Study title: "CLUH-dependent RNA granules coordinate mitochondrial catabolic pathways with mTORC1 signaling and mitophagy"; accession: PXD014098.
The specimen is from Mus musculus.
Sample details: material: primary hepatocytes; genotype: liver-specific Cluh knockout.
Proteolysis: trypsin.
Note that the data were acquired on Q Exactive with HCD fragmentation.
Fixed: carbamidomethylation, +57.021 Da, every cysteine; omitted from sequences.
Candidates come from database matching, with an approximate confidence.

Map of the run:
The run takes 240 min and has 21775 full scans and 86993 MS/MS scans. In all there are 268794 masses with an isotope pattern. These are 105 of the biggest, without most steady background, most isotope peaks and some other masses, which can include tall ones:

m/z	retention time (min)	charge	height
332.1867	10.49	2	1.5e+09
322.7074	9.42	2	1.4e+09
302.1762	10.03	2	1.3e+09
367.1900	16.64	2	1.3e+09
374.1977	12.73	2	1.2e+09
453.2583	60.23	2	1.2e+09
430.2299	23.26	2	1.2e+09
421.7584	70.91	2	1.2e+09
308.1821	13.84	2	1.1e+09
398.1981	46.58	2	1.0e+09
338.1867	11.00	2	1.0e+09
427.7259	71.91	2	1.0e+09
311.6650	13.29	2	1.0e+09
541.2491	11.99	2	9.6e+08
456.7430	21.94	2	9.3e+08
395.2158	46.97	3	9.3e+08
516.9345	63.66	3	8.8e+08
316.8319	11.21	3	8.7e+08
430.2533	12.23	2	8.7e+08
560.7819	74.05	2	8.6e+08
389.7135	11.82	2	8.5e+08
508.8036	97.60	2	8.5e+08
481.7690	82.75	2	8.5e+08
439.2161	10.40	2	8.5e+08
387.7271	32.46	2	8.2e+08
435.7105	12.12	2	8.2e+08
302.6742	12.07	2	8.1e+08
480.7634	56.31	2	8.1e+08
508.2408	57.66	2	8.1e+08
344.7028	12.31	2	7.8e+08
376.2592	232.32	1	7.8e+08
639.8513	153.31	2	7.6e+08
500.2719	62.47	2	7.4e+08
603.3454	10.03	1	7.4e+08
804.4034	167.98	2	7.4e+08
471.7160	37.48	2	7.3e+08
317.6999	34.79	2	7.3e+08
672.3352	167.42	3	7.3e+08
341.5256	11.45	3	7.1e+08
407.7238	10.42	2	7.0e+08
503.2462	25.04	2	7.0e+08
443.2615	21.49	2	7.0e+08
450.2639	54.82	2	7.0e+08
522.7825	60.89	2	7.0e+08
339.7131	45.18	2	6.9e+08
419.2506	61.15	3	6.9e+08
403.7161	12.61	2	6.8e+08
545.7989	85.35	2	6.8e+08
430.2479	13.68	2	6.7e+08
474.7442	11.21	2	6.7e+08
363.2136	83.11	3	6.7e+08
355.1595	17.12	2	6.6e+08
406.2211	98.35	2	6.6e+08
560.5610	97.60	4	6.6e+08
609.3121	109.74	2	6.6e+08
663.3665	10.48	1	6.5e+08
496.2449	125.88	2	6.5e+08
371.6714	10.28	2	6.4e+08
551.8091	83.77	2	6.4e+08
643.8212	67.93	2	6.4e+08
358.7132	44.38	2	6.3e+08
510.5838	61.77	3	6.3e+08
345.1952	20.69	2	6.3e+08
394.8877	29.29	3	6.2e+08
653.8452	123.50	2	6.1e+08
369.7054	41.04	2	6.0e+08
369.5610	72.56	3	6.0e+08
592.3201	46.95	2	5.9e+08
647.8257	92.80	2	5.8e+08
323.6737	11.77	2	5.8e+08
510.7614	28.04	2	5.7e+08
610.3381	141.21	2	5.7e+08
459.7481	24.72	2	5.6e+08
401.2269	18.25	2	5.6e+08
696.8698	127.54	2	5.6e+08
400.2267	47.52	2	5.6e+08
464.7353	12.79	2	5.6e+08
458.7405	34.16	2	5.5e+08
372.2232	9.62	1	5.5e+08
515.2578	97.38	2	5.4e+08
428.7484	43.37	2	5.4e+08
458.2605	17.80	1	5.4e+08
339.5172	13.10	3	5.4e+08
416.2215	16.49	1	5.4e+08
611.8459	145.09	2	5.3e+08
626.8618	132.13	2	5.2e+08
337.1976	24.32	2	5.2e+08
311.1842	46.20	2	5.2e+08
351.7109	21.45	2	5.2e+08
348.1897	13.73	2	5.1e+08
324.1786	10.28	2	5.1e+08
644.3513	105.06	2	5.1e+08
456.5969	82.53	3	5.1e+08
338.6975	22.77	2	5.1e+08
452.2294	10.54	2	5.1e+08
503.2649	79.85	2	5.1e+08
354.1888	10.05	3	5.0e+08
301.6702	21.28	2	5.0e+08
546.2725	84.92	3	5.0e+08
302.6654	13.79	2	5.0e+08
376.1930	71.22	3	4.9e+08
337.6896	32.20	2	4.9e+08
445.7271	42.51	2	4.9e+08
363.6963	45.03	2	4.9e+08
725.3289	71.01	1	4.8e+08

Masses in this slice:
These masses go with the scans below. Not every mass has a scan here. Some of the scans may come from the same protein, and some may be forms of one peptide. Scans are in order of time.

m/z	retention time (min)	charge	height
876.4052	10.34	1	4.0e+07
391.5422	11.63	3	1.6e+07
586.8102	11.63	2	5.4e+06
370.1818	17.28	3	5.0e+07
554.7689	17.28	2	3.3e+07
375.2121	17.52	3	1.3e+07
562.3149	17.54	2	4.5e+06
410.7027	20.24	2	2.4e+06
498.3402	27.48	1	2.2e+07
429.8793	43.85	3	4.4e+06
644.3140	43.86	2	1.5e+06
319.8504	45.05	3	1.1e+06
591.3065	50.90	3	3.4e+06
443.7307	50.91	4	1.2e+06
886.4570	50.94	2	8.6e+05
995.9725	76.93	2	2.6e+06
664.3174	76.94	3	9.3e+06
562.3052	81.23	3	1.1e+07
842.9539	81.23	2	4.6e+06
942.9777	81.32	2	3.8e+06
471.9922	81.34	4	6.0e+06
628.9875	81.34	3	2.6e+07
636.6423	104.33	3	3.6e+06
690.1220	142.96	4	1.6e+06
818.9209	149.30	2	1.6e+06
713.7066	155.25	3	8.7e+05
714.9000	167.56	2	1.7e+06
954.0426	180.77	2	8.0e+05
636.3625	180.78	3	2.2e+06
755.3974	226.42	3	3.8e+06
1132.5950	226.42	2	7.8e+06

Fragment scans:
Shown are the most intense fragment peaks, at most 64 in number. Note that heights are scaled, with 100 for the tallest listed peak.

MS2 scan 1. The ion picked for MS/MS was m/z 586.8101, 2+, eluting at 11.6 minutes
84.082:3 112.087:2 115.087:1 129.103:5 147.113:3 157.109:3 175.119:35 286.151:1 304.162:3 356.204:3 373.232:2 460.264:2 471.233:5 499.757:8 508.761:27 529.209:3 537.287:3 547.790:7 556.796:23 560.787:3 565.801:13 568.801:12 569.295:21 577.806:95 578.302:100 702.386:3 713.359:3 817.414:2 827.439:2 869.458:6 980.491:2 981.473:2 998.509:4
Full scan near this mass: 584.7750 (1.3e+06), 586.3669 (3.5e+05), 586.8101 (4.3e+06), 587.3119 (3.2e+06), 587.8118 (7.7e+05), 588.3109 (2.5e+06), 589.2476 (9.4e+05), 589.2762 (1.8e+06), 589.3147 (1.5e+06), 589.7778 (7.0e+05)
Top candidate: QARDLERER
Confidence in the match: very high
Competing matches: n/a
Protein: MICOS complex subunit Mic19 (Chchd3, Q9CRB9)
Marked peaks: p-NH3++ = 578.30 | p-H2O++ = 577.81 | y1 = 175.12 | b8++ = 499.76 | b7 = 869.46 | b4 = 471.23 | b8 = 998.51 | y5 = 702.39 | y2 = 304.16 | y1-H2O = 157.11 | b6 = 713.36 | b3 = 356.20 | y3 = 460.26 | y6 = 817.41 | b8-NH3 = 981.47 | b8-H2O = 980.49 | immonium R-NH3 = 112.09 | y2-H2O = 286.15

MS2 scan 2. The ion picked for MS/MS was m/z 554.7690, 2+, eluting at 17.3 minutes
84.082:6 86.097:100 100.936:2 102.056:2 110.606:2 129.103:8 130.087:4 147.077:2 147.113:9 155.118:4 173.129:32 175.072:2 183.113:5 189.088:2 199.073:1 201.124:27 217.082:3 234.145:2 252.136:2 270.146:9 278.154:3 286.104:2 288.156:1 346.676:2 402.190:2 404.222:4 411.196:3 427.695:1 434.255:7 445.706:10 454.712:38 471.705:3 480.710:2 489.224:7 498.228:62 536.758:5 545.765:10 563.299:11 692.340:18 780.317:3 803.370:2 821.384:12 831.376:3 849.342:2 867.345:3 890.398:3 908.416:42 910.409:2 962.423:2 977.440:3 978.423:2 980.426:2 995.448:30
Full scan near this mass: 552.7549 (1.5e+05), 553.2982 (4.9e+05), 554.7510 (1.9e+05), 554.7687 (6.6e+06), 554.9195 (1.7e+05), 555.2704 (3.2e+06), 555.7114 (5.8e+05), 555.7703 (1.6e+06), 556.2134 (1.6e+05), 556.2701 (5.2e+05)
Top candidate: ISSEEERMK
Confidence in the match: very high
Competing matches: n/a
Protein: MICOS complex subunit Mic19 (Chchd3, Q9CRB9)
Marked peaks: immonium L/I = 86.10 | y8++ = 498.23 | y7 = 908.42 | y7++ = 454.71 | a2 = 173.13 | y8 = 995.45 | b2 = 201.12 | y5 = 692.34 | y6 = 821.38 | y4 = 563.30 | p-H2O++ = 545.77 | y7-H2O++ = 445.71 | b3-H2O = 270.15 | y1 = 147.11 | y1-H2O = 129.10 | y3 = 434.26 | y8-H2O++ = 489.22 | immonium K-NH3 = 84.08 | b2-H2O = 183.11 | y1-NH3 = 130.09 | y8-H2O = 977.44 | y7-H2O = 890.40 | y6++ = 411.20 | y2 = 278.15 | int. SE = 217.08 | y6-H2O++ = 402.19 | b8 = 962.42 | y5++ = 346.68 | int. SE-CO = 189.09 | int. SS-CO = 147.08 | int. SS = 175.07 | y6-H2O = 803.37 | immonium E = 102.06 | y8-NH3 = 978.42 | b3 = 288.16 | int. SE-H2O = 199.07

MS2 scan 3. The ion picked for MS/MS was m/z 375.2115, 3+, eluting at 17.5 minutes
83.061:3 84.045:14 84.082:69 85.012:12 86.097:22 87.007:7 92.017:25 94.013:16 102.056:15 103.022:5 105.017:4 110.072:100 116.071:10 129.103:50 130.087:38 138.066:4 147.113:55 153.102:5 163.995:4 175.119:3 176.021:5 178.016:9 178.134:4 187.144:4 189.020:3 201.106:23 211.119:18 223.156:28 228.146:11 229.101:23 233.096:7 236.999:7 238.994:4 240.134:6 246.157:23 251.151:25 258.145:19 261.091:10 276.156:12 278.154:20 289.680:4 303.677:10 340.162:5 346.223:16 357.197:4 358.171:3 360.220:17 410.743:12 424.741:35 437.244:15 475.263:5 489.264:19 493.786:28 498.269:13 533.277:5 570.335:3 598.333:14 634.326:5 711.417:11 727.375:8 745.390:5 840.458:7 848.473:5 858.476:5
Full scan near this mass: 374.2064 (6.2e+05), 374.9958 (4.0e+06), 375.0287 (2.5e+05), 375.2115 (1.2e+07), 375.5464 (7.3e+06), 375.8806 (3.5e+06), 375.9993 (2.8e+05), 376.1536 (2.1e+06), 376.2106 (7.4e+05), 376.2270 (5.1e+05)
Top candidate: HLARQLEEK
Confidence in the match: very high
Competing matches: n/a
Protein: MICOS complex subunit Mic19 (Chchd3, Q9CRB9)
Marked peaks: immonium H = 110.07 | immonium K-NH3 = 84.08 | y1 = 147.11 | y1-H2O = 129.10 | y1-NH3 = 130.09 | b7++ = 424.74 | a2 = 223.16 | y8++ = 493.79 | b2 = 251.15 | immonium L/I = 86.10 | y2-H2O = 258.15 | b8++ = 489.26 | b6++ = 360.22 | immonium E = 102.06 | y7++ = 437.24 | immonium E-H2O = 84.05 | y2 = 276.16 | int. AR = 228.15 | b5++ = 303.68 | b7 = 848.47

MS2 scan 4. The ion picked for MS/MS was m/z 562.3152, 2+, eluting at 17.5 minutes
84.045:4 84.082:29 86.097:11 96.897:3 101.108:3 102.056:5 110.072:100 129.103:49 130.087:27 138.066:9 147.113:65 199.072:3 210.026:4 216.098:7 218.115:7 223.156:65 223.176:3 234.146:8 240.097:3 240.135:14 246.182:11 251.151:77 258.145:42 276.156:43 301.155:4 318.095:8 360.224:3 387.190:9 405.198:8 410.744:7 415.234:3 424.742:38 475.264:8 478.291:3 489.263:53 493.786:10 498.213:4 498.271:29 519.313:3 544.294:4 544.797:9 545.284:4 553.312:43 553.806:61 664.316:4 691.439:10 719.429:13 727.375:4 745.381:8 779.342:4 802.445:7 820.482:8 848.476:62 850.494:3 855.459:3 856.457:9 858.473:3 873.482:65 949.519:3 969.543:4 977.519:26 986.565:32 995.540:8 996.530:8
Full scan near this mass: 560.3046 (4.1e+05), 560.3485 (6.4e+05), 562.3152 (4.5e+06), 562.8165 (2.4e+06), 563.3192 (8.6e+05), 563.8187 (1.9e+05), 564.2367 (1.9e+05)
Same neutral mass as scan 3, in a different charge state and at about the same time. The peaks in common include scan 3's b2, b6++, b7, b7++, b8++, y1, y2 and y8++.
Top candidate: HLARQLEEK
Confidence in the match: very high
Competing matches: n/a
Protein: MICOS complex subunit Mic19 (Chchd3, Q9CRB9)
Marked peaks: immonium H = 110.07 | b2 = 251.15 | y1 = 147.11 | a2 = 223.16 | y7 = 873.48 | b7 = 848.48 | p-NH3++ = 553.81 | b8++ = 489.26 | y1-H2O = 129.10 | y2 = 276.16 | p-H2O++ = 553.31 | y2-H2O = 258.15 | b7++ = 424.74 | y8 = 986.57 | immonium K-NH3 = 84.08 | y1-NH3 = 130.09 | b8 = 977.52 | b6 = 719.43 | immonium L/I = 86.10 | a6 = 691.44 | y8++ = 493.79 | y7-NH3 = 856.46 | y3-H2O = 387.19 | a7 = 820.48 | y3 = 405.20 | y6 = 802.45 | immonium E = 102.06 | y8-NH3 = 969.54 | immonium E-H2O = 84.05 | b4 = 478.29 | a8 = 949.52 | immonium K = 101.11 | b6++ = 360.22

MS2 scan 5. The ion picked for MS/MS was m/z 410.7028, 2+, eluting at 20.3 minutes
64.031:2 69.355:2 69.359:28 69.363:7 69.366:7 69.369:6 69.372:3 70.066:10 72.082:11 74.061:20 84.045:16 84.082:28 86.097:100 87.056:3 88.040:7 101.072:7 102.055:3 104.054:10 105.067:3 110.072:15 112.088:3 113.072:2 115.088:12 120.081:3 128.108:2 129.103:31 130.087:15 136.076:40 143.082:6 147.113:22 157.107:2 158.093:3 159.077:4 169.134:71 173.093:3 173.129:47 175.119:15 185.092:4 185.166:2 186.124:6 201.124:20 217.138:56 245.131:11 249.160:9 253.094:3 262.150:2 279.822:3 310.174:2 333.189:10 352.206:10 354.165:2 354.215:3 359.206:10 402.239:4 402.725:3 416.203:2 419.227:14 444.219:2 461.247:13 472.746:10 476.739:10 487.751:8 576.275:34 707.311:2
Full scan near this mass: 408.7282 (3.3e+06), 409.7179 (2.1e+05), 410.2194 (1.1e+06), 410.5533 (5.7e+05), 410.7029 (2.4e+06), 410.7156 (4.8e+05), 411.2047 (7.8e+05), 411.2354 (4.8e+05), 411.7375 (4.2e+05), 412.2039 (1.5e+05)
Top candidate: LMDQASR
Confidence in the match: very high
Competing matches: n/a
Protein: N-terminal amino-acid N(alpha)-acetyltransferase NatA (Naa10, B1AUY8) (or a close relative)
Marked peaks: immonium L/I = 86.10 | a2 = 217.14 | y5 = 576.28 | immonium Q-NH3 = 84.05 | y1 = 175.12 | y4 = 461.25 | b2 = 245.13 | immonium M = 104.05 | y3 = 333.19 | immonium Q = 101.07 | immonium D = 88.04 | immonium R-NH3 = 112.09 | y1-NH3 = 158.09 | y4-NH3 = 444.22 | y6 = 707.31 | y2 = 262.15 | y1-H2O = 157.11 | y6++ = 354.17

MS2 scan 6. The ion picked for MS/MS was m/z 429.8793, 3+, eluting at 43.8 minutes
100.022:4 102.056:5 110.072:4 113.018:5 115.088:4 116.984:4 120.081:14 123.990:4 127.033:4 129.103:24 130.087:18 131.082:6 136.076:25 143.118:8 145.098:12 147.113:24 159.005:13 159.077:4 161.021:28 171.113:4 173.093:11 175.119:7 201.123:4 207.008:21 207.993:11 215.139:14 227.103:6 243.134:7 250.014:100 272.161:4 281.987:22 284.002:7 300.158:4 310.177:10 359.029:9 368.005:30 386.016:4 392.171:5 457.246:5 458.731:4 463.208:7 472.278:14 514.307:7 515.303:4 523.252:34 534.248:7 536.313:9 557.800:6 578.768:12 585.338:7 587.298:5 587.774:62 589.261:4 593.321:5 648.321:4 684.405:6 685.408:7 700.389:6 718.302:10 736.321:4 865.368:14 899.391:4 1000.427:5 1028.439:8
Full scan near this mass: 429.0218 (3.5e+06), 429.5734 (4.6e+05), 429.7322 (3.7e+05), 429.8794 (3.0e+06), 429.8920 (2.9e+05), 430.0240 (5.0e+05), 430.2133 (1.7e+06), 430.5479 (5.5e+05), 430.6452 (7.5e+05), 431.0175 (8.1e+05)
Top candidate: LEERSSEFYK
Confidence in the match: very high
Competing matches: n/a
Protein: MICOS complex subunit Mic19 (Chchd3, Q9CRB9)
Marked peaks: y9++ = 587.77 | y8++ = 523.25 | immonium Y = 136.08 | y1 = 147.11 | y1-H2O = 129.10 | y1-NH3 = 130.09 | immonium F = 120.08 | a2 = 215.14 | y9-H2O++ = 578.77 | y2 = 310.18 | b2 = 243.13 | immonium E = 102.06 | y3 = 457.25 | y7++ = 458.73

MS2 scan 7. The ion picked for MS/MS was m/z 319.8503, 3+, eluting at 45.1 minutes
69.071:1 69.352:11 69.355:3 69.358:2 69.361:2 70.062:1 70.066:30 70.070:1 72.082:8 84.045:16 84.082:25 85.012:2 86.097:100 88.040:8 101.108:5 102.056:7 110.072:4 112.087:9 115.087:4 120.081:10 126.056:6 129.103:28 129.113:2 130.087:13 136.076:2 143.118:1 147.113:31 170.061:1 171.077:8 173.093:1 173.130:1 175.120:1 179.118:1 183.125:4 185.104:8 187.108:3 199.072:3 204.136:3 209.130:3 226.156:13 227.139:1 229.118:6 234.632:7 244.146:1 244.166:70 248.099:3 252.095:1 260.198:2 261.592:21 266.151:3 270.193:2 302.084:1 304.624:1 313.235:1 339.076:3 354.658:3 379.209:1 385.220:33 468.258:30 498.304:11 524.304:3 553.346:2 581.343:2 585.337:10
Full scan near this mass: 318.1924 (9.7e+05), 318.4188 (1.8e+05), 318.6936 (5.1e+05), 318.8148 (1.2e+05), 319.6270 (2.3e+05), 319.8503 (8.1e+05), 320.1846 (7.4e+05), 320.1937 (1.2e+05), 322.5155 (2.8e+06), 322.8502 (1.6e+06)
Top candidate: RISEVEPK
Confidence in the match: moderate
Competing matches: n/a
Protein: N-terminal amino-acid N(alpha)-acetyltransferase NatA (Naa10, B1AUY8), if the peptide is right
Marked peaks: immonium L/I = 86.10 | y2 = 244.17 | y1 = 147.11 | b4-H2O = 468.26 | immonium P = 70.07 | y1-H2O = 129.10 | immonium K-NH3 = 84.08 | immonium E-H2O = 84.05 | y1-NH3 = 130.09 | y2-H2O = 226.16 | b5 = 585.34 | immonium R-NH3 = 112.09 | immonium V = 72.08 | immonium E = 102.06 | b4-H2O++ = 234.63 | int. EV = 229.12 | immonium K = 101.11 | y3++ = 187.11 | b2 = 270.19 | a1 = 129.11 | y2-NH3 = 227.14 | b3++ = 179.12

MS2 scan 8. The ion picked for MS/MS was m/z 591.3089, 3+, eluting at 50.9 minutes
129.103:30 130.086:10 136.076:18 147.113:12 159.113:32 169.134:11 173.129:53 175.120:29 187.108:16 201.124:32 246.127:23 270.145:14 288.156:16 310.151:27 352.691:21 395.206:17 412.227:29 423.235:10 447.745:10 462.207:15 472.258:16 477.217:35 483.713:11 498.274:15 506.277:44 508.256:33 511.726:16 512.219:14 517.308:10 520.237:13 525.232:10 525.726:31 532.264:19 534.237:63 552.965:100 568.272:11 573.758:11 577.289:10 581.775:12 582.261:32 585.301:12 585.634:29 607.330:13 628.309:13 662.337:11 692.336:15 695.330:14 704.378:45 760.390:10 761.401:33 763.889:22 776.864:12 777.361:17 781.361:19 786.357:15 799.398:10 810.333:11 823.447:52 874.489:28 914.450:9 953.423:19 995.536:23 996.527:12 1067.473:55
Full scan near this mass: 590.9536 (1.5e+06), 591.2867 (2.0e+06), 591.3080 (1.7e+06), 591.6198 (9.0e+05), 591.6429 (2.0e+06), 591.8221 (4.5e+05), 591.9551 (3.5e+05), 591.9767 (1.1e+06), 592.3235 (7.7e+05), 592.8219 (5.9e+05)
Top candidate: DLERERAAANEQLTR
Confidence in the match: high
Competing matches: n/a
Protein: MICOS complex subunit Mic19 (Chchd3, Q9CRB9)
Marked peaks: y14+++ = 552.97 | a2 = 201.12 | p-NH3+++ = 585.63 | y1 = 175.12 | y13-NH3++ = 763.89 | y12+++ = 472.26 | b12++ = 692.34 | b11++ = 628.31 | p-H2O+++ = 585.30 | y6 = 760.39 | y4 = 517.31 | b6 = 799.40

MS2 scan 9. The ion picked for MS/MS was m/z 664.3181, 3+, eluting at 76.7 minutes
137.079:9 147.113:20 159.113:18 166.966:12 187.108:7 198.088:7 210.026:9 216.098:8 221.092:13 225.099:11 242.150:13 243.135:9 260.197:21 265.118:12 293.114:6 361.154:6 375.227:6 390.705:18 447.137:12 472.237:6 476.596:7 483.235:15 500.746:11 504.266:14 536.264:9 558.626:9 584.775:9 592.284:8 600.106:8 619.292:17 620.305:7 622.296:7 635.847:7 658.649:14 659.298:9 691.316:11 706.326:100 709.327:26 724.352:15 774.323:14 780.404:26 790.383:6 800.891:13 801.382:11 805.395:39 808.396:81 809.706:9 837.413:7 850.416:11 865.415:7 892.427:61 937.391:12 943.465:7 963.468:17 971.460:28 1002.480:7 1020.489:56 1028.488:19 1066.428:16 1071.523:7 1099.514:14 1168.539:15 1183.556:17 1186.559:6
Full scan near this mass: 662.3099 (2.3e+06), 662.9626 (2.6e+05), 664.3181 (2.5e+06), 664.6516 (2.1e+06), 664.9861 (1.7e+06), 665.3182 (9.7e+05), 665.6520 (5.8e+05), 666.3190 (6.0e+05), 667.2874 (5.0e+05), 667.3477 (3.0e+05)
Top candidate: SQRYSSVYGASVSDEDLK
Confidence in the match: very high
Competing matches: n/a
Protein: MICOS complex subunit Mic19 (Chchd3, Q9CRB9)
Marked peaks: y6 = 706.33 | b7 = 808.40 | y8 = 892.43 | y10 = 1020.49 | y7 = 805.40 | b8 = 971.46 | a7 = 780.40 | b6 = 709.33 | y2 = 260.20 | y1 = 147.11 | b9 = 1028.49 | int. SV-CO = 159.11 | y11 = 1183.56 | y9 = 963.47 | y5 = 619.29 | b11-H2O = 1168.54 | b10 = 1099.51 | p-NH3+++ = 658.65 | y4 = 504.27 | int. YG = 221.09 | int. SDED = 447.14 | y15-H2O++ = 801.38 | b6-H2O = 691.32 | b11-H2O++ = 584.78 | y11++ = 592.28 | b2 = 216.10 | a8 = 943.47 | int. SV = 187.11 | a10 = 1071.52 | y10-H2O = 1002.48 | b5 = 622.30 | b2-H2O = 198.09 | b7-H2O = 790.38 | y3 = 375.23 | b11 = 1186.56

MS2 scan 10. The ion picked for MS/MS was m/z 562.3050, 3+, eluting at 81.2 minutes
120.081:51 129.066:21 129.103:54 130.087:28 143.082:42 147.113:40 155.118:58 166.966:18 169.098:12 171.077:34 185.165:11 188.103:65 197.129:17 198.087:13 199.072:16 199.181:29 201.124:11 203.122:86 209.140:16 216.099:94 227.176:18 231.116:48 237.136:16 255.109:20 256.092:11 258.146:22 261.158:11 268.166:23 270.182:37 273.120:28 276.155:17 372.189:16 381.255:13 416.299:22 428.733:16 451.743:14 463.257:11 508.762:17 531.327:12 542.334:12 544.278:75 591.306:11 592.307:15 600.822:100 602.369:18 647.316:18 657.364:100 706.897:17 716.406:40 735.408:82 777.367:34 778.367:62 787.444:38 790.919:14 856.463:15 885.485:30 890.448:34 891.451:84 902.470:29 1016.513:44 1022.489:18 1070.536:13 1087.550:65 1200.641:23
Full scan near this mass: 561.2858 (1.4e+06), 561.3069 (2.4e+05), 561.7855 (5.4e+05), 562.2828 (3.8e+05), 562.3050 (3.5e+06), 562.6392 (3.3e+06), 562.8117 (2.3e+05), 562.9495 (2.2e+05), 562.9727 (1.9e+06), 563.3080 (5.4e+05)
Top candidate: NTGVILANDANADRLK
Confidence in the match: very high
Competing matches: n/a
Protein: Nucleolar protein 1 (Nop2, E9QN31)
Marked peaks: y11++ = 600.82 | y12++ = 657.36 | b2 = 216.10 | y14++ = 735.41 | y10++ = 544.28 | a2 = 188.10 | y10 = 1087.55 | y1-H2O = 129.10 | y9 = 1016.51 | y1 = 147.11 | y6 = 716.41 | y7 = 787.44 | int. GVI = 270.18 | y8 = 902.47 | int. IL-CO = 199.18 | b3 = 273.12 | y1-NH3 = 130.09 | y11 = 1200.64 | int. TGV = 258.15 | y3 = 416.30 | b3-H2O = 255.11 | int. IL = 227.18 | y5 = 602.37 | y13++ = 706.90 | y9++ = 508.76 | b4 = 372.19 | b2-NH3 = 199.07 | y11-NH3++ = 592.31 | y8++ = 451.74 | b2-H2O = 198.09 | y4 = 531.33 | b3-NH3 = 256.09

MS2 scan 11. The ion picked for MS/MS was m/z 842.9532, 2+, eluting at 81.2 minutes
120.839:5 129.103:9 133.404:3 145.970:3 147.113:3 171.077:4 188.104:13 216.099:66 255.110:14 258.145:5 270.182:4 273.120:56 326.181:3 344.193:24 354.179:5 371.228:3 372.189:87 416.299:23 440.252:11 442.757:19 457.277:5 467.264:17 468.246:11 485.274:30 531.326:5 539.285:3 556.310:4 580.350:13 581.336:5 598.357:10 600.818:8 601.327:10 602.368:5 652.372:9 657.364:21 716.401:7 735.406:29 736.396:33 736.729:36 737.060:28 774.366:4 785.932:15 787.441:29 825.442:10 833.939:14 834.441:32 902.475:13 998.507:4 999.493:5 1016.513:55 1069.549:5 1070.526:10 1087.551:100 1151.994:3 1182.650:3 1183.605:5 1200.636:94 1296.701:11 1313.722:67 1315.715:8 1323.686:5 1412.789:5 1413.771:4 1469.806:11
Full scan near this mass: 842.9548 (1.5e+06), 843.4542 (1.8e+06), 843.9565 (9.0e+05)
Same neutral mass as scan 10, at another charge and at about the same time. The peaks in common include that scan's y7, y8, y9, y10, y11, y11++, y12++ and y14++.
Top candidate: NTGVILANDANADRLK
Confidence in the match: very high
Competing matches: n/a
Protein: Nucleolar protein 1 (Nop2, E9QN31)
Marked peaks: y10 = 1087.55 | y11 = 1200.64 | b4 = 372.19 | y12 = 1313.72 | b2 = 216.10 | b3 = 273.12 | y9 = 1016.51 | p-NH3++ = 834.44 | b5 = 485.27 | y14++ = 735.41 | y7 = 787.44 | a4 = 344.19 | y3 = 416.30 | y12++ = 657.36 | b5-H2O = 467.26 | y15++ = 785.93 | b3-H2O = 255.11 | a2 = 188.10 | b6-H2O = 580.35 | y8 = 902.48 | b5-NH3 = 468.25 | y14 = 1469.81 | y12-NH3 = 1296.70 | b6 = 598.36 | y10-NH3 = 1070.53 | b7-NH3 = 652.37 | y1-H2O = 129.10 | y11++ = 600.82 | y6 = 716.40 | int. TGV = 258.15 | b6-NH3 = 581.34 | y13 = 1412.79 | y11-NH3 = 1183.61 | b4-H2O = 354.18 | a5 = 457.28 | y10-H2O = 1069.55 | y5 = 602.37 | y4 = 531.33 | y9-NH3 = 999.49 | y9-H2O = 998.51 | int. GVI = 270.18 | int. TGVI = 371.23 | y1 = 147.11

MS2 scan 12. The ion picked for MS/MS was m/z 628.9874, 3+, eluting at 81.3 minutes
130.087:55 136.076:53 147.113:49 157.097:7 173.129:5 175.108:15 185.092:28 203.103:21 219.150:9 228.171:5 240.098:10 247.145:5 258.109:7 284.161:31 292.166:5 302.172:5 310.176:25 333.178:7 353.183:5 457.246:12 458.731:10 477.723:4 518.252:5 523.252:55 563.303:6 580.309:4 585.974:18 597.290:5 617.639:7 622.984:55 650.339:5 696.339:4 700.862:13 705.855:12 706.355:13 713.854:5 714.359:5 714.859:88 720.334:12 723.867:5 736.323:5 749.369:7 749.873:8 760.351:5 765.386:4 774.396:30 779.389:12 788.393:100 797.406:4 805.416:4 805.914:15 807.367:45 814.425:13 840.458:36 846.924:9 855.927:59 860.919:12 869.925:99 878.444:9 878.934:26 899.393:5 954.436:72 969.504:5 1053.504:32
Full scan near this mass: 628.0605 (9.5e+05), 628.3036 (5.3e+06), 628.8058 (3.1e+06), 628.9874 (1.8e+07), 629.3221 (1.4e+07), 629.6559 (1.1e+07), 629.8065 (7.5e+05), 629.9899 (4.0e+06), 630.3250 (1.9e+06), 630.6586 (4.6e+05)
Compared with scan 6, this peptide measures about 597.32 Da heavier. The peaks in common include that scan's y1, y2, y3, y7++ and y8++. Shifted by that mass: that scan's b2 to 840.46 (b7 here).
Top candidate: EQLARLEERSSEFYK
Confidence in the match: very high
Competing matches: n/a
Protein: MICOS complex subunit Mic19 (Chchd3, Q9CRB9)
Marked peaks: b13++ = 788.39 | b14++ = 869.93 | b12++ = 714.86 | p-H2O+++ = 622.98 | y8++ = 523.25 | y1-NH3 = 130.09 | immonium Y = 136.08 | y1 = 147.11 | b7 = 840.46 | y2 = 310.18 | y14+++ = 585.97 | y13-NH3++ = 805.91 | b12-H2O++ isotope = 706.36 | y13++ = 814.43 | y3 = 457.25 | b14-H2O++ = 860.92 | b12-H2O++ = 705.86 | b13-H2O++ = 779.39 | b2-H2O = 240.10 | y7++ = 458.73 | y12-NH3++ isotope = 749.87 | y12-NH3++ = 749.37 | b2 = 258.11 | b9++ = 563.30 | y2-H2O = 292.17 | b3-H2O = 353.18 | b11++ = 650.34 | b8 = 969.50 | y6 = 760.35 | y11-NH3++ isotope = 714.36 | y11-NH3++ = 713.85 | y13-H2O++ = 805.42
Probably mixed in: TTVFSCNLGEK (2+), giving b2 = 203.10 | b3 = 302.17 | y3 = 333.18 | y6 = 720.33 | y7 = 807.37 | y8 = 954.44 | y9 = 1053.50

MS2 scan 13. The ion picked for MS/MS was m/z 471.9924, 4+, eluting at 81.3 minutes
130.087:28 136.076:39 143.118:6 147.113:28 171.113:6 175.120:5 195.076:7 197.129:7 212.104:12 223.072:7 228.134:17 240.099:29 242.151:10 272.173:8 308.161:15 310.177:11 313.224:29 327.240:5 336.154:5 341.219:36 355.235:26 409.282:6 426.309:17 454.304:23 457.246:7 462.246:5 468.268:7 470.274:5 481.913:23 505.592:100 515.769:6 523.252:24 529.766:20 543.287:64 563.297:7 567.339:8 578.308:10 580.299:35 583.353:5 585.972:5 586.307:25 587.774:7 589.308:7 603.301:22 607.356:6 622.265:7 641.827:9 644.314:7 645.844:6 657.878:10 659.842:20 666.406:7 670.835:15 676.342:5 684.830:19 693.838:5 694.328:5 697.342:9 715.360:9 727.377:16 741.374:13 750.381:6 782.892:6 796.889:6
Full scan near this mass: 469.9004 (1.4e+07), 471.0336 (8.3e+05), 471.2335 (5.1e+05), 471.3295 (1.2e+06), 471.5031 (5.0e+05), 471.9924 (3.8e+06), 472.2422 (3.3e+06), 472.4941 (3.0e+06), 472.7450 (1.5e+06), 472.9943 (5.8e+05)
The same neutral mass as scan 12, at another charge and at about the same time. The peaks in common include that scan's y1, y2, y3, y8++ and y14+++.
Top candidate: EQLARLEERSSEFYK
Confidence in the match: very high
Competing matches: n/a
Protein: MICOS complex subunit Mic19 (Chchd3, Q9CRB9)
Marked peaks: y12+++ = 505.59 | y13+++ = 543.29 | immonium Y = 136.08 | b2-H2O = 240.10 | y1-NH3 = 130.09 | y1 = 147.11 | y8++ = 523.25 | y11+++ = 481.91 | y2 = 310.18 | int. QL = 242.15 | b11-NH3++ = 641.83 | y3 = 457.25 | y10++ = 644.31 | y9++ = 587.77 | y14+++ = 585.97 | int. ARLE = 470.27

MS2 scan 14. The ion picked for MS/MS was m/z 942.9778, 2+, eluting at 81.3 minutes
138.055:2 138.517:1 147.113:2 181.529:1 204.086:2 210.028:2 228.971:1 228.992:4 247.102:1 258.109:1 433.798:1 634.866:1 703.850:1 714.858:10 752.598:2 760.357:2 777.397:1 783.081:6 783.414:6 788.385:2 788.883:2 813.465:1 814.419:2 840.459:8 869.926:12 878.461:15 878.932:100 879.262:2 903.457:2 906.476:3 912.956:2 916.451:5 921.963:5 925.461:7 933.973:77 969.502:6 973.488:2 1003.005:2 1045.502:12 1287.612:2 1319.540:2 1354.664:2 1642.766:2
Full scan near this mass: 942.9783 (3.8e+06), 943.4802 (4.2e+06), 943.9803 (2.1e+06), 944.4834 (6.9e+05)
Same neutral mass as scan 12, at another charge and at about the same time. Recurring here: that scan's b7, b8, b12++, b13++, b14++, y1, y6 and y13++.
Top candidate: EQLARLEERSSEFYK
Confidence in the match: very high
Competing matches: n/a
Protein: MICOS complex subunit Mic19 (Chchd3, Q9CRB9)
Marked peaks: p-H2O++ = 933.97 | y14++ = 878.46 | b14++ = 869.93 | y8 = 1045.50 | b12++ = 714.86 | b7 = 840.46 | b8 = 969.50 | y7 = 916.45 | y10 = 1287.61 | y1 = 147.11 | b13++ isotope = 788.88 | y13++ = 814.42 | y6 = 760.36 | b13++ = 788.39 | b2 = 258.11

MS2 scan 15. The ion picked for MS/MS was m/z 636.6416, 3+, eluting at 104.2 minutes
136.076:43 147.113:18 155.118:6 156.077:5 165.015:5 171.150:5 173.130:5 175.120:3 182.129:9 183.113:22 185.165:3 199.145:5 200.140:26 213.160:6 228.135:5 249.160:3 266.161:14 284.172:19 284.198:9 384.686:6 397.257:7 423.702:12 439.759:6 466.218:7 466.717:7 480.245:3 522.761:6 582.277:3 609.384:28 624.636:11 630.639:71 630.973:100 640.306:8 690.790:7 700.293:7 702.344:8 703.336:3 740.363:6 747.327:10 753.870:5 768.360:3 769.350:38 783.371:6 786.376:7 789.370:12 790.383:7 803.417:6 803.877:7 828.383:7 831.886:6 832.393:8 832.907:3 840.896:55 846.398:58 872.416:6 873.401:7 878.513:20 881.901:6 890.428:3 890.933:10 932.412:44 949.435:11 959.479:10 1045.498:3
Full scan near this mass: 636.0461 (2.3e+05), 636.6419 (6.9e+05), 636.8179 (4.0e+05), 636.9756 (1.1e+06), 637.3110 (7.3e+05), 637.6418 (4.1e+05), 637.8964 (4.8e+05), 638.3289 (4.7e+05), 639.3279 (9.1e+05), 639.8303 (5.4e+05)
Top candidate: no reliable match

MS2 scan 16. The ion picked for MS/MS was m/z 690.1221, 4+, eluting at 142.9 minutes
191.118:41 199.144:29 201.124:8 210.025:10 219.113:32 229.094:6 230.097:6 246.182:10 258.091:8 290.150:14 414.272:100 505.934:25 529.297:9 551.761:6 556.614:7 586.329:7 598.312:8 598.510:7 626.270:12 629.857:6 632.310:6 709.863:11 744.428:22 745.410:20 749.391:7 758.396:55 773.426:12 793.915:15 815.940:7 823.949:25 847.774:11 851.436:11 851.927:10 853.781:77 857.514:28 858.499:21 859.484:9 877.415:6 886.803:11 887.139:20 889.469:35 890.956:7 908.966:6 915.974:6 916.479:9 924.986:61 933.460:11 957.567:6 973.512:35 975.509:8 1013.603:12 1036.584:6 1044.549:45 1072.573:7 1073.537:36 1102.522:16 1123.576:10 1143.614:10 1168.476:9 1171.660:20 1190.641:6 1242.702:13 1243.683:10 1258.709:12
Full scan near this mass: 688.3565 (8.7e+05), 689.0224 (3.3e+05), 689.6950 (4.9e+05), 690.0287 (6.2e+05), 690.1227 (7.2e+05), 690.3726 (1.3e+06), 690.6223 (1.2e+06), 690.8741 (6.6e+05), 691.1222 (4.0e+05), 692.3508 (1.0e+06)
Top candidate: VVGGFDRVLLDAPCSGTGVISKDPAVK
Confidence in the match: very high
Competing matches: n/a
Protein: Nucleolar protein 1 (Nop2, E9QN31)
Marked peaks: y4 = 414.27 | y25+++ = 853.78 | y15++ = 758.40 | b2 = 199.14 | y8 = 857.51 | y15+++ = 505.93 | y7 = 744.43 | y26+++ isotope = 887.14 | b11 = 1171.66 | b15++ = 793.92 | y10 = 1013.60 | y13 = 1258.71 | y17++ = 851.44 | y26+++ = 886.80 | y14++ = 709.86 | y2 = 246.18 | y5 = 529.30 | int. PC = 258.09 | int. IS = 201.12 | b11++ = 586.33 | y15-H2O++ = 749.39 | y13++ = 629.86 | int. PC-CO = 230.10

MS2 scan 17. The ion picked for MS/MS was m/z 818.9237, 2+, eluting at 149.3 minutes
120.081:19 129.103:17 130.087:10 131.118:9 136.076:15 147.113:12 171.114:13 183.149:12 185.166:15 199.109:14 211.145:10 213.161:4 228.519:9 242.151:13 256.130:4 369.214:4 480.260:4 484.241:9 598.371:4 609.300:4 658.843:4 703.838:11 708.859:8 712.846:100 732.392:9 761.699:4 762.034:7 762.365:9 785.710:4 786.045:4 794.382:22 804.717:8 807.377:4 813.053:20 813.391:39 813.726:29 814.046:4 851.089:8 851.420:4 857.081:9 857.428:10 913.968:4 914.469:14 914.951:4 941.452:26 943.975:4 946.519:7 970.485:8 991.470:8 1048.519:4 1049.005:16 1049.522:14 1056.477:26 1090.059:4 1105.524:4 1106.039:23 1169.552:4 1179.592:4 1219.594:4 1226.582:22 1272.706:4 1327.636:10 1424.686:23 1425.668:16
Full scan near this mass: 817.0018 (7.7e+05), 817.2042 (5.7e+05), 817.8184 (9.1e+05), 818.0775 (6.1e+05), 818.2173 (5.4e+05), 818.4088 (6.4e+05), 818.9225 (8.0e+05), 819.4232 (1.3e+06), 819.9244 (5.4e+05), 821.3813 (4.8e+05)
Top candidate: LVPTGLDFGQEGFTR
Confidence in the match: very high
Competing matches: n/a
Protein: Nucleolar protein 1 (Nop2, E9QN31)
Marked peaks: y13++ = 712.85 | y9 = 1056.48 | y8 = 941.45 | y13 = 1424.69 | y11 = 1226.58 | y7 = 794.38 | immonium F = 120.08 | a2 = 185.17 | y13-H2O++ = 703.84 | y12 = 1327.64 | int. PTGLD = 484.24 | y10 = 1169.55 | int. PTGL = 369.21 | y4 = 480.26 | int. PTG = 256.13 | y5 = 609.30 | b2 = 213.16

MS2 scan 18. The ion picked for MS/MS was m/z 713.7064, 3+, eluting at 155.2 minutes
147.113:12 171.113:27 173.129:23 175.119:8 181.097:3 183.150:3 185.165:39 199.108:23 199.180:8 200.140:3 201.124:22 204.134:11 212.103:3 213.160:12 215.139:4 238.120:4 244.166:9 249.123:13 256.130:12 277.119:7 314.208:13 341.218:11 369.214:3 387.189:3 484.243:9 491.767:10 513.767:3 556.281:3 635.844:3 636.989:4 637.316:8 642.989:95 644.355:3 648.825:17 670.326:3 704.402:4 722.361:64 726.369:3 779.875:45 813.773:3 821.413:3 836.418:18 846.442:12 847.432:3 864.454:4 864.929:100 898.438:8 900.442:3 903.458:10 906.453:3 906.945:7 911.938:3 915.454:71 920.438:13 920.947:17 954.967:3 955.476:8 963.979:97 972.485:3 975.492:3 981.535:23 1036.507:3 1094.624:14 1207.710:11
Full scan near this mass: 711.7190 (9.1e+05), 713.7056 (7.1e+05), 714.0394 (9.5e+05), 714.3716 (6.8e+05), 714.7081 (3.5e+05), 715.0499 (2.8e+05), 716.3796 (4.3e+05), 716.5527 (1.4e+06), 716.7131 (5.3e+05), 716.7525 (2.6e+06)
Top candidate: LVPTGLDFGQEGFTRFQAR
Confidence in the match: very high
Competing matches: n/a
Protein: Nucleolar protein 1 (Nop2, E9QN31)
Marked peaks: y15++ = 864.93 | y17++ = 963.98 | y17+++ = 642.99 | y16++ = 915.45 | y12++ = 722.36 | y13++ = 779.88 | a2 = 185.17 | int. GL = 171.11 | int. PT = 199.11 | y14++ = 836.42 | y11++ = 648.83 | int. FT = 249.12 | int. PTG = 256.13 | b2 = 213.16 | y8++ = 491.77 | int. PTGLD = 484.24 | y1 = 175.12 | y16-NH3++ = 906.95 | int. PTG-H2O = 238.12 | y16-H2O++ = 906.45 | y17-H2O++ = 954.97 | int. PT-H2O = 181.10 | y9++ = 556.28 | int. TGLD = 387.19 | int. PTGL = 369.21

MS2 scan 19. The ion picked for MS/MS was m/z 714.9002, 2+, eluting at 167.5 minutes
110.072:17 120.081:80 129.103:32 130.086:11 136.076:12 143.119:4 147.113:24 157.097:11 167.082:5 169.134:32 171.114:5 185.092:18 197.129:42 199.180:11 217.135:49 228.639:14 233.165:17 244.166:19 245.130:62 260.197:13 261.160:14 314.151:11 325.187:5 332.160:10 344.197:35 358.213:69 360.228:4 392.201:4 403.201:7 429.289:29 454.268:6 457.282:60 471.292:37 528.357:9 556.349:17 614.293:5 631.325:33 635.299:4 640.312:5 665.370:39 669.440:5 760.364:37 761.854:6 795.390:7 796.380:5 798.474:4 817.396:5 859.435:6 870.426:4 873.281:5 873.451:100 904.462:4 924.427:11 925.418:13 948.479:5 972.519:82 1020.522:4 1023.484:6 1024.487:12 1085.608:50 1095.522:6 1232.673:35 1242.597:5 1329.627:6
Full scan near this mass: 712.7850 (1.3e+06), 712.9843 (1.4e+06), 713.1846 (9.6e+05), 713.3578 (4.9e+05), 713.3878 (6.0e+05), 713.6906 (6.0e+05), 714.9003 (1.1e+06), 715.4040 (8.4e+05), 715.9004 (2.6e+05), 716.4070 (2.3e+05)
Top candidate: VPFLVLECPNLK
Confidence in the match: very high
Competing matches: n/a
Protein: Oligosaccharyltransferase complex subunit OSTC (Ostc, Q78XF5)
Marked peaks: y7 = 873.45 | y8 = 972.52 | immonium F = 120.08 | int. PFL = 358.21 | int. PF = 245.13 | b4 = 457.28 | y9 = 1085.61 | int. PF-CO = 217.14 | b2 = 197.13 | y11++ = 665.37 | y4 = 471.29 | y6 = 760.36 | y10 = 1232.67 | b3 = 344.20 | y5 = 631.33 | y1-H2O = 129.10 | a2 = 169.13 | a4 = 429.29 | y1 = 147.11 | int. FL-CO = 233.17 | b5 = 556.35 | int. FL = 261.16 | y2 = 260.20 | y1-NH3 = 130.09 | a5 = 528.36 | y4-NH3 = 454.27 | b6 = 669.44 | y5-NH3 = 614.29 | int. PNL = 325.19 | int. FLV = 360.23 | b7 = 798.47

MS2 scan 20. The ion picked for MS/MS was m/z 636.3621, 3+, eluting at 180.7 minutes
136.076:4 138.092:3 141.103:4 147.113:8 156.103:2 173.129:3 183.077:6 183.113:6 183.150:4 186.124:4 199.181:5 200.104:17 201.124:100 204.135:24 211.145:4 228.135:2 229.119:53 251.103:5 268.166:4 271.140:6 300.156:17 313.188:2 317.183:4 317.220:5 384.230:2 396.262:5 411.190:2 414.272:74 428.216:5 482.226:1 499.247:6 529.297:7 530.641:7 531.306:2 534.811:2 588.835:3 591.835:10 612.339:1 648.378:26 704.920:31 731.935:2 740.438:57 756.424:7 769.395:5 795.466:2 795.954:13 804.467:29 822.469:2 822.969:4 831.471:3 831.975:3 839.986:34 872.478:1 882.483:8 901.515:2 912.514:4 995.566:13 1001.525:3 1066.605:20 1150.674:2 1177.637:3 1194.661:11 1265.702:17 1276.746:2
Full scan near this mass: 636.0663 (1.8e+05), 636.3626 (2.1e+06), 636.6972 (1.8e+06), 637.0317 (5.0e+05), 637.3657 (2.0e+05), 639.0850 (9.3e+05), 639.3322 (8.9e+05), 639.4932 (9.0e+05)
Top candidate: DLAQALINRGVNLDPLGK
Confidence in the match: very high
Competing matches: n/a
Protein: Nucleolar protein 1 (Nop2, E9QN31)
Marked peaks: a2 = 201.12 | y4 = 414.27 | y14++ = 740.44 | b2 = 229.12 | y16++ = 839.99 | y13++ = 704.92 | y15++ = 804.47 | y12++ = 648.38 | y2 = 204.14 | b12 = 1265.70 | int. AQ = 200.10 | b3 = 300.16 | b9 = 995.57 | y15-NH3++ = 795.95 | y11++ = 591.84 | y1 = 147.11 | y5 = 529.30 | y7 = 756.42 | b5 = 499.25 | int. AQA = 271.14 | b4 = 428.22 | y4-H2O = 396.26 | y3 = 317.22 | y2-H2O = 186.12 | int. PL-CO = 183.15 | int. PL = 211.15 | int. PLG = 268.17 | y9 = 912.51 | y16-NH3++ isotope = 831.98 | y16-NH3++ = 831.47 | int. LAQ = 313.19 | y15-H2O++ = 795.47 | b4-NH3 = 411.19 | y10++ = 534.81 | int. IN = 228.14 | b5-NH3 = 482.23 | b6 = 612.34 | b17-NH3++ = 872.48

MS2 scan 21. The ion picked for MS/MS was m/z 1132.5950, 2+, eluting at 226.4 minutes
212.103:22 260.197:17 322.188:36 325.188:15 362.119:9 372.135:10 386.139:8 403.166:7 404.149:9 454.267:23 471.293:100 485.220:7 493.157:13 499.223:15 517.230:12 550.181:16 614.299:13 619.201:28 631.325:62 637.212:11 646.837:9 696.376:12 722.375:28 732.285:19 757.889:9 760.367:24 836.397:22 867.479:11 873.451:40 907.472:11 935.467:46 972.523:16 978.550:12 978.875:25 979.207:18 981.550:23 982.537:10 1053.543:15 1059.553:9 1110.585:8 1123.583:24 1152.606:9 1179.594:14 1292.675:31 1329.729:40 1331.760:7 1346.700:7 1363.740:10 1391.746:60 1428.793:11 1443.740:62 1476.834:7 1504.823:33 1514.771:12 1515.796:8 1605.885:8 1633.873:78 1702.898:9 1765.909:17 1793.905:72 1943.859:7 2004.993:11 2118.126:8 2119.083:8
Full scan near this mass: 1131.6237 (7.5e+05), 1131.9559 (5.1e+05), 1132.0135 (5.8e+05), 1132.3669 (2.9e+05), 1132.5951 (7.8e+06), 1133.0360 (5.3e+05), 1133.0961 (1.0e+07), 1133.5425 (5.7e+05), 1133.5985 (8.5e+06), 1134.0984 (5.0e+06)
Compared with scan 19, the neutral mass is about 835.39 Da heavier. The peaks in common include scan 19's y2, y4, y5, y6, y7 and y8. Moved by the same mass: that scan's b3 to 1179.59 (b9 here), b4 to 1292.68 (b10 here), b5 to 1391.75 (b11 here), b6 to 1504.82 (b12 here), b7 to 1633.87 (b13 here).
Top candidate: [+42.0106]-METLYRVPFLVLECPNLK
Confidence in the match: very high
Competing matches: n/a
Protein: Oligosaccharyltransferase complex subunit OSTC (Ostc, Q78XF5)
Marked peaks: y4 = 471.29 | b13 = 1633.87 | b14 = 1793.91 | y5 = 631.33 | b11 = 1391.75 | b7 = 935.47 | y11 = 1329.73 | y7 = 873.45 | b12 = 1504.82 | b10 = 1292.68 | y6 = 760.37 | p-H2O++ = 1123.58 | y16++ = 981.55 | y4-NH3 = 454.27 | b6 = 836.40 | int. PN = 212.10 | y2 = 260.20 | a14 = 1765.91 | y8 = 972.52 | int. PNL = 325.19 | b4-H2O = 499.22 | b9 = 1179.59 | y5-NH3 = 614.30 | b11++ = 696.38 | b4 = 517.23 | y12 = 1428.79 | a7 = 907.47 | b16 = 2004.99 | int. CPN = 372.14 | a11 = 1363.74 | b10++ = 646.84 | b17++ = 1059.55 | b3 = 404.15 | b3-H2O = 386.14 | a12 = 1476.83 | int. CPNL = 485.22 | int. LEC = 403.17

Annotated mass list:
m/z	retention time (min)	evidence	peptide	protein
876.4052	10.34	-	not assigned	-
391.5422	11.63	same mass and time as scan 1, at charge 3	QARDLERER	Chchd3
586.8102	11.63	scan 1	QARDLERER	Chchd3
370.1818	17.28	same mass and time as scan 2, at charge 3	ISSEEERMK	Chchd3
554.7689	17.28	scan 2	ISSEEERMK	Chchd3
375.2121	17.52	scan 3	HLARQLEEK	Chchd3
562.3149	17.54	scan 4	HLARQLEEK	Chchd3
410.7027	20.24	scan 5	LMDQASR	Naa10 (or a close relative)
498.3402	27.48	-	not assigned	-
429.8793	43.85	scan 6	LEERSSEFYK	Chchd3
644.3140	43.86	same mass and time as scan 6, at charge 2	LEERSSEFYK	Chchd3
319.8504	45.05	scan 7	RISEVEPK (uncertain)	Naa10, if the peptide is right
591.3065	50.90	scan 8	DLERERAAANEQLTR	Chchd3
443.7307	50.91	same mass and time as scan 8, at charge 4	DLERERAAANEQLTR	Chchd3
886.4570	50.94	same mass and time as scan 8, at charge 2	DLERERAAANEQLTR	Chchd3
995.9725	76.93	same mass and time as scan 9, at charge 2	SQRYSSVYGASVSDEDLK	Chchd3
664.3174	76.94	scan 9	SQRYSSVYGASVSDEDLK	Chchd3
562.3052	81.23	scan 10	NTGVILANDANADRLK	Nop2
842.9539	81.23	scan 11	NTGVILANDANADRLK	Nop2
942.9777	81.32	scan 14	EQLARLEERSSEFYK	Chchd3
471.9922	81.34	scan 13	EQLARLEERSSEFYK	Chchd3
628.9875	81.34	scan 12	EQLARLEERSSEFYK	Chchd3
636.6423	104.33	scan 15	not assigned	-
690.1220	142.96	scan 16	VVGGFDRVLLDAPCSGTGVISKDPAVK	Nop2
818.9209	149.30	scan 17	LVPTGLDFGQEGFTR	Nop2
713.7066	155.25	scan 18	LVPTGLDFGQEGFTRFQAR	Nop2
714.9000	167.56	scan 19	VPFLVLECPNLK	Ostc
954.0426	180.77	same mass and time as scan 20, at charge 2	DLAQALINRGVNLDPLGK	Nop2
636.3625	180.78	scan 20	DLAQALINRGVNLDPLGK	Nop2
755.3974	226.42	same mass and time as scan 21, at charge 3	[+42.0106]-METLYRVPFLVLECPNLK	Ostc
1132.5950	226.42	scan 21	[+42.0106]-METLYRVPFLVLECPNLK	Ostc

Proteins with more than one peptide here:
- Scans 1, 2, 3, 4, 6, 8, 9, 12, 13 and 14: 7 peptides of MICOS complex subunit Mic19 (Chchd3, Q9CRB9). These scans cover residues 46-63, 87-104, 111-119, 122-130 and 143-157 of its 227 residues.
- Scans 10, 11, 16, 17, 18 and 20: 5 peptides of Nucleolar protein 1 (Nop2, E9QN31). These scans cover residues 308-325, 393-408, 435-461 and 524-542 of its 794 residues.
- Scans 19 and 21: 2 peptides of Oligosaccharyltransferase complex subunit OSTC (Ostc, Q78XF5). These scans cover residues 1-18 of its 149 residues.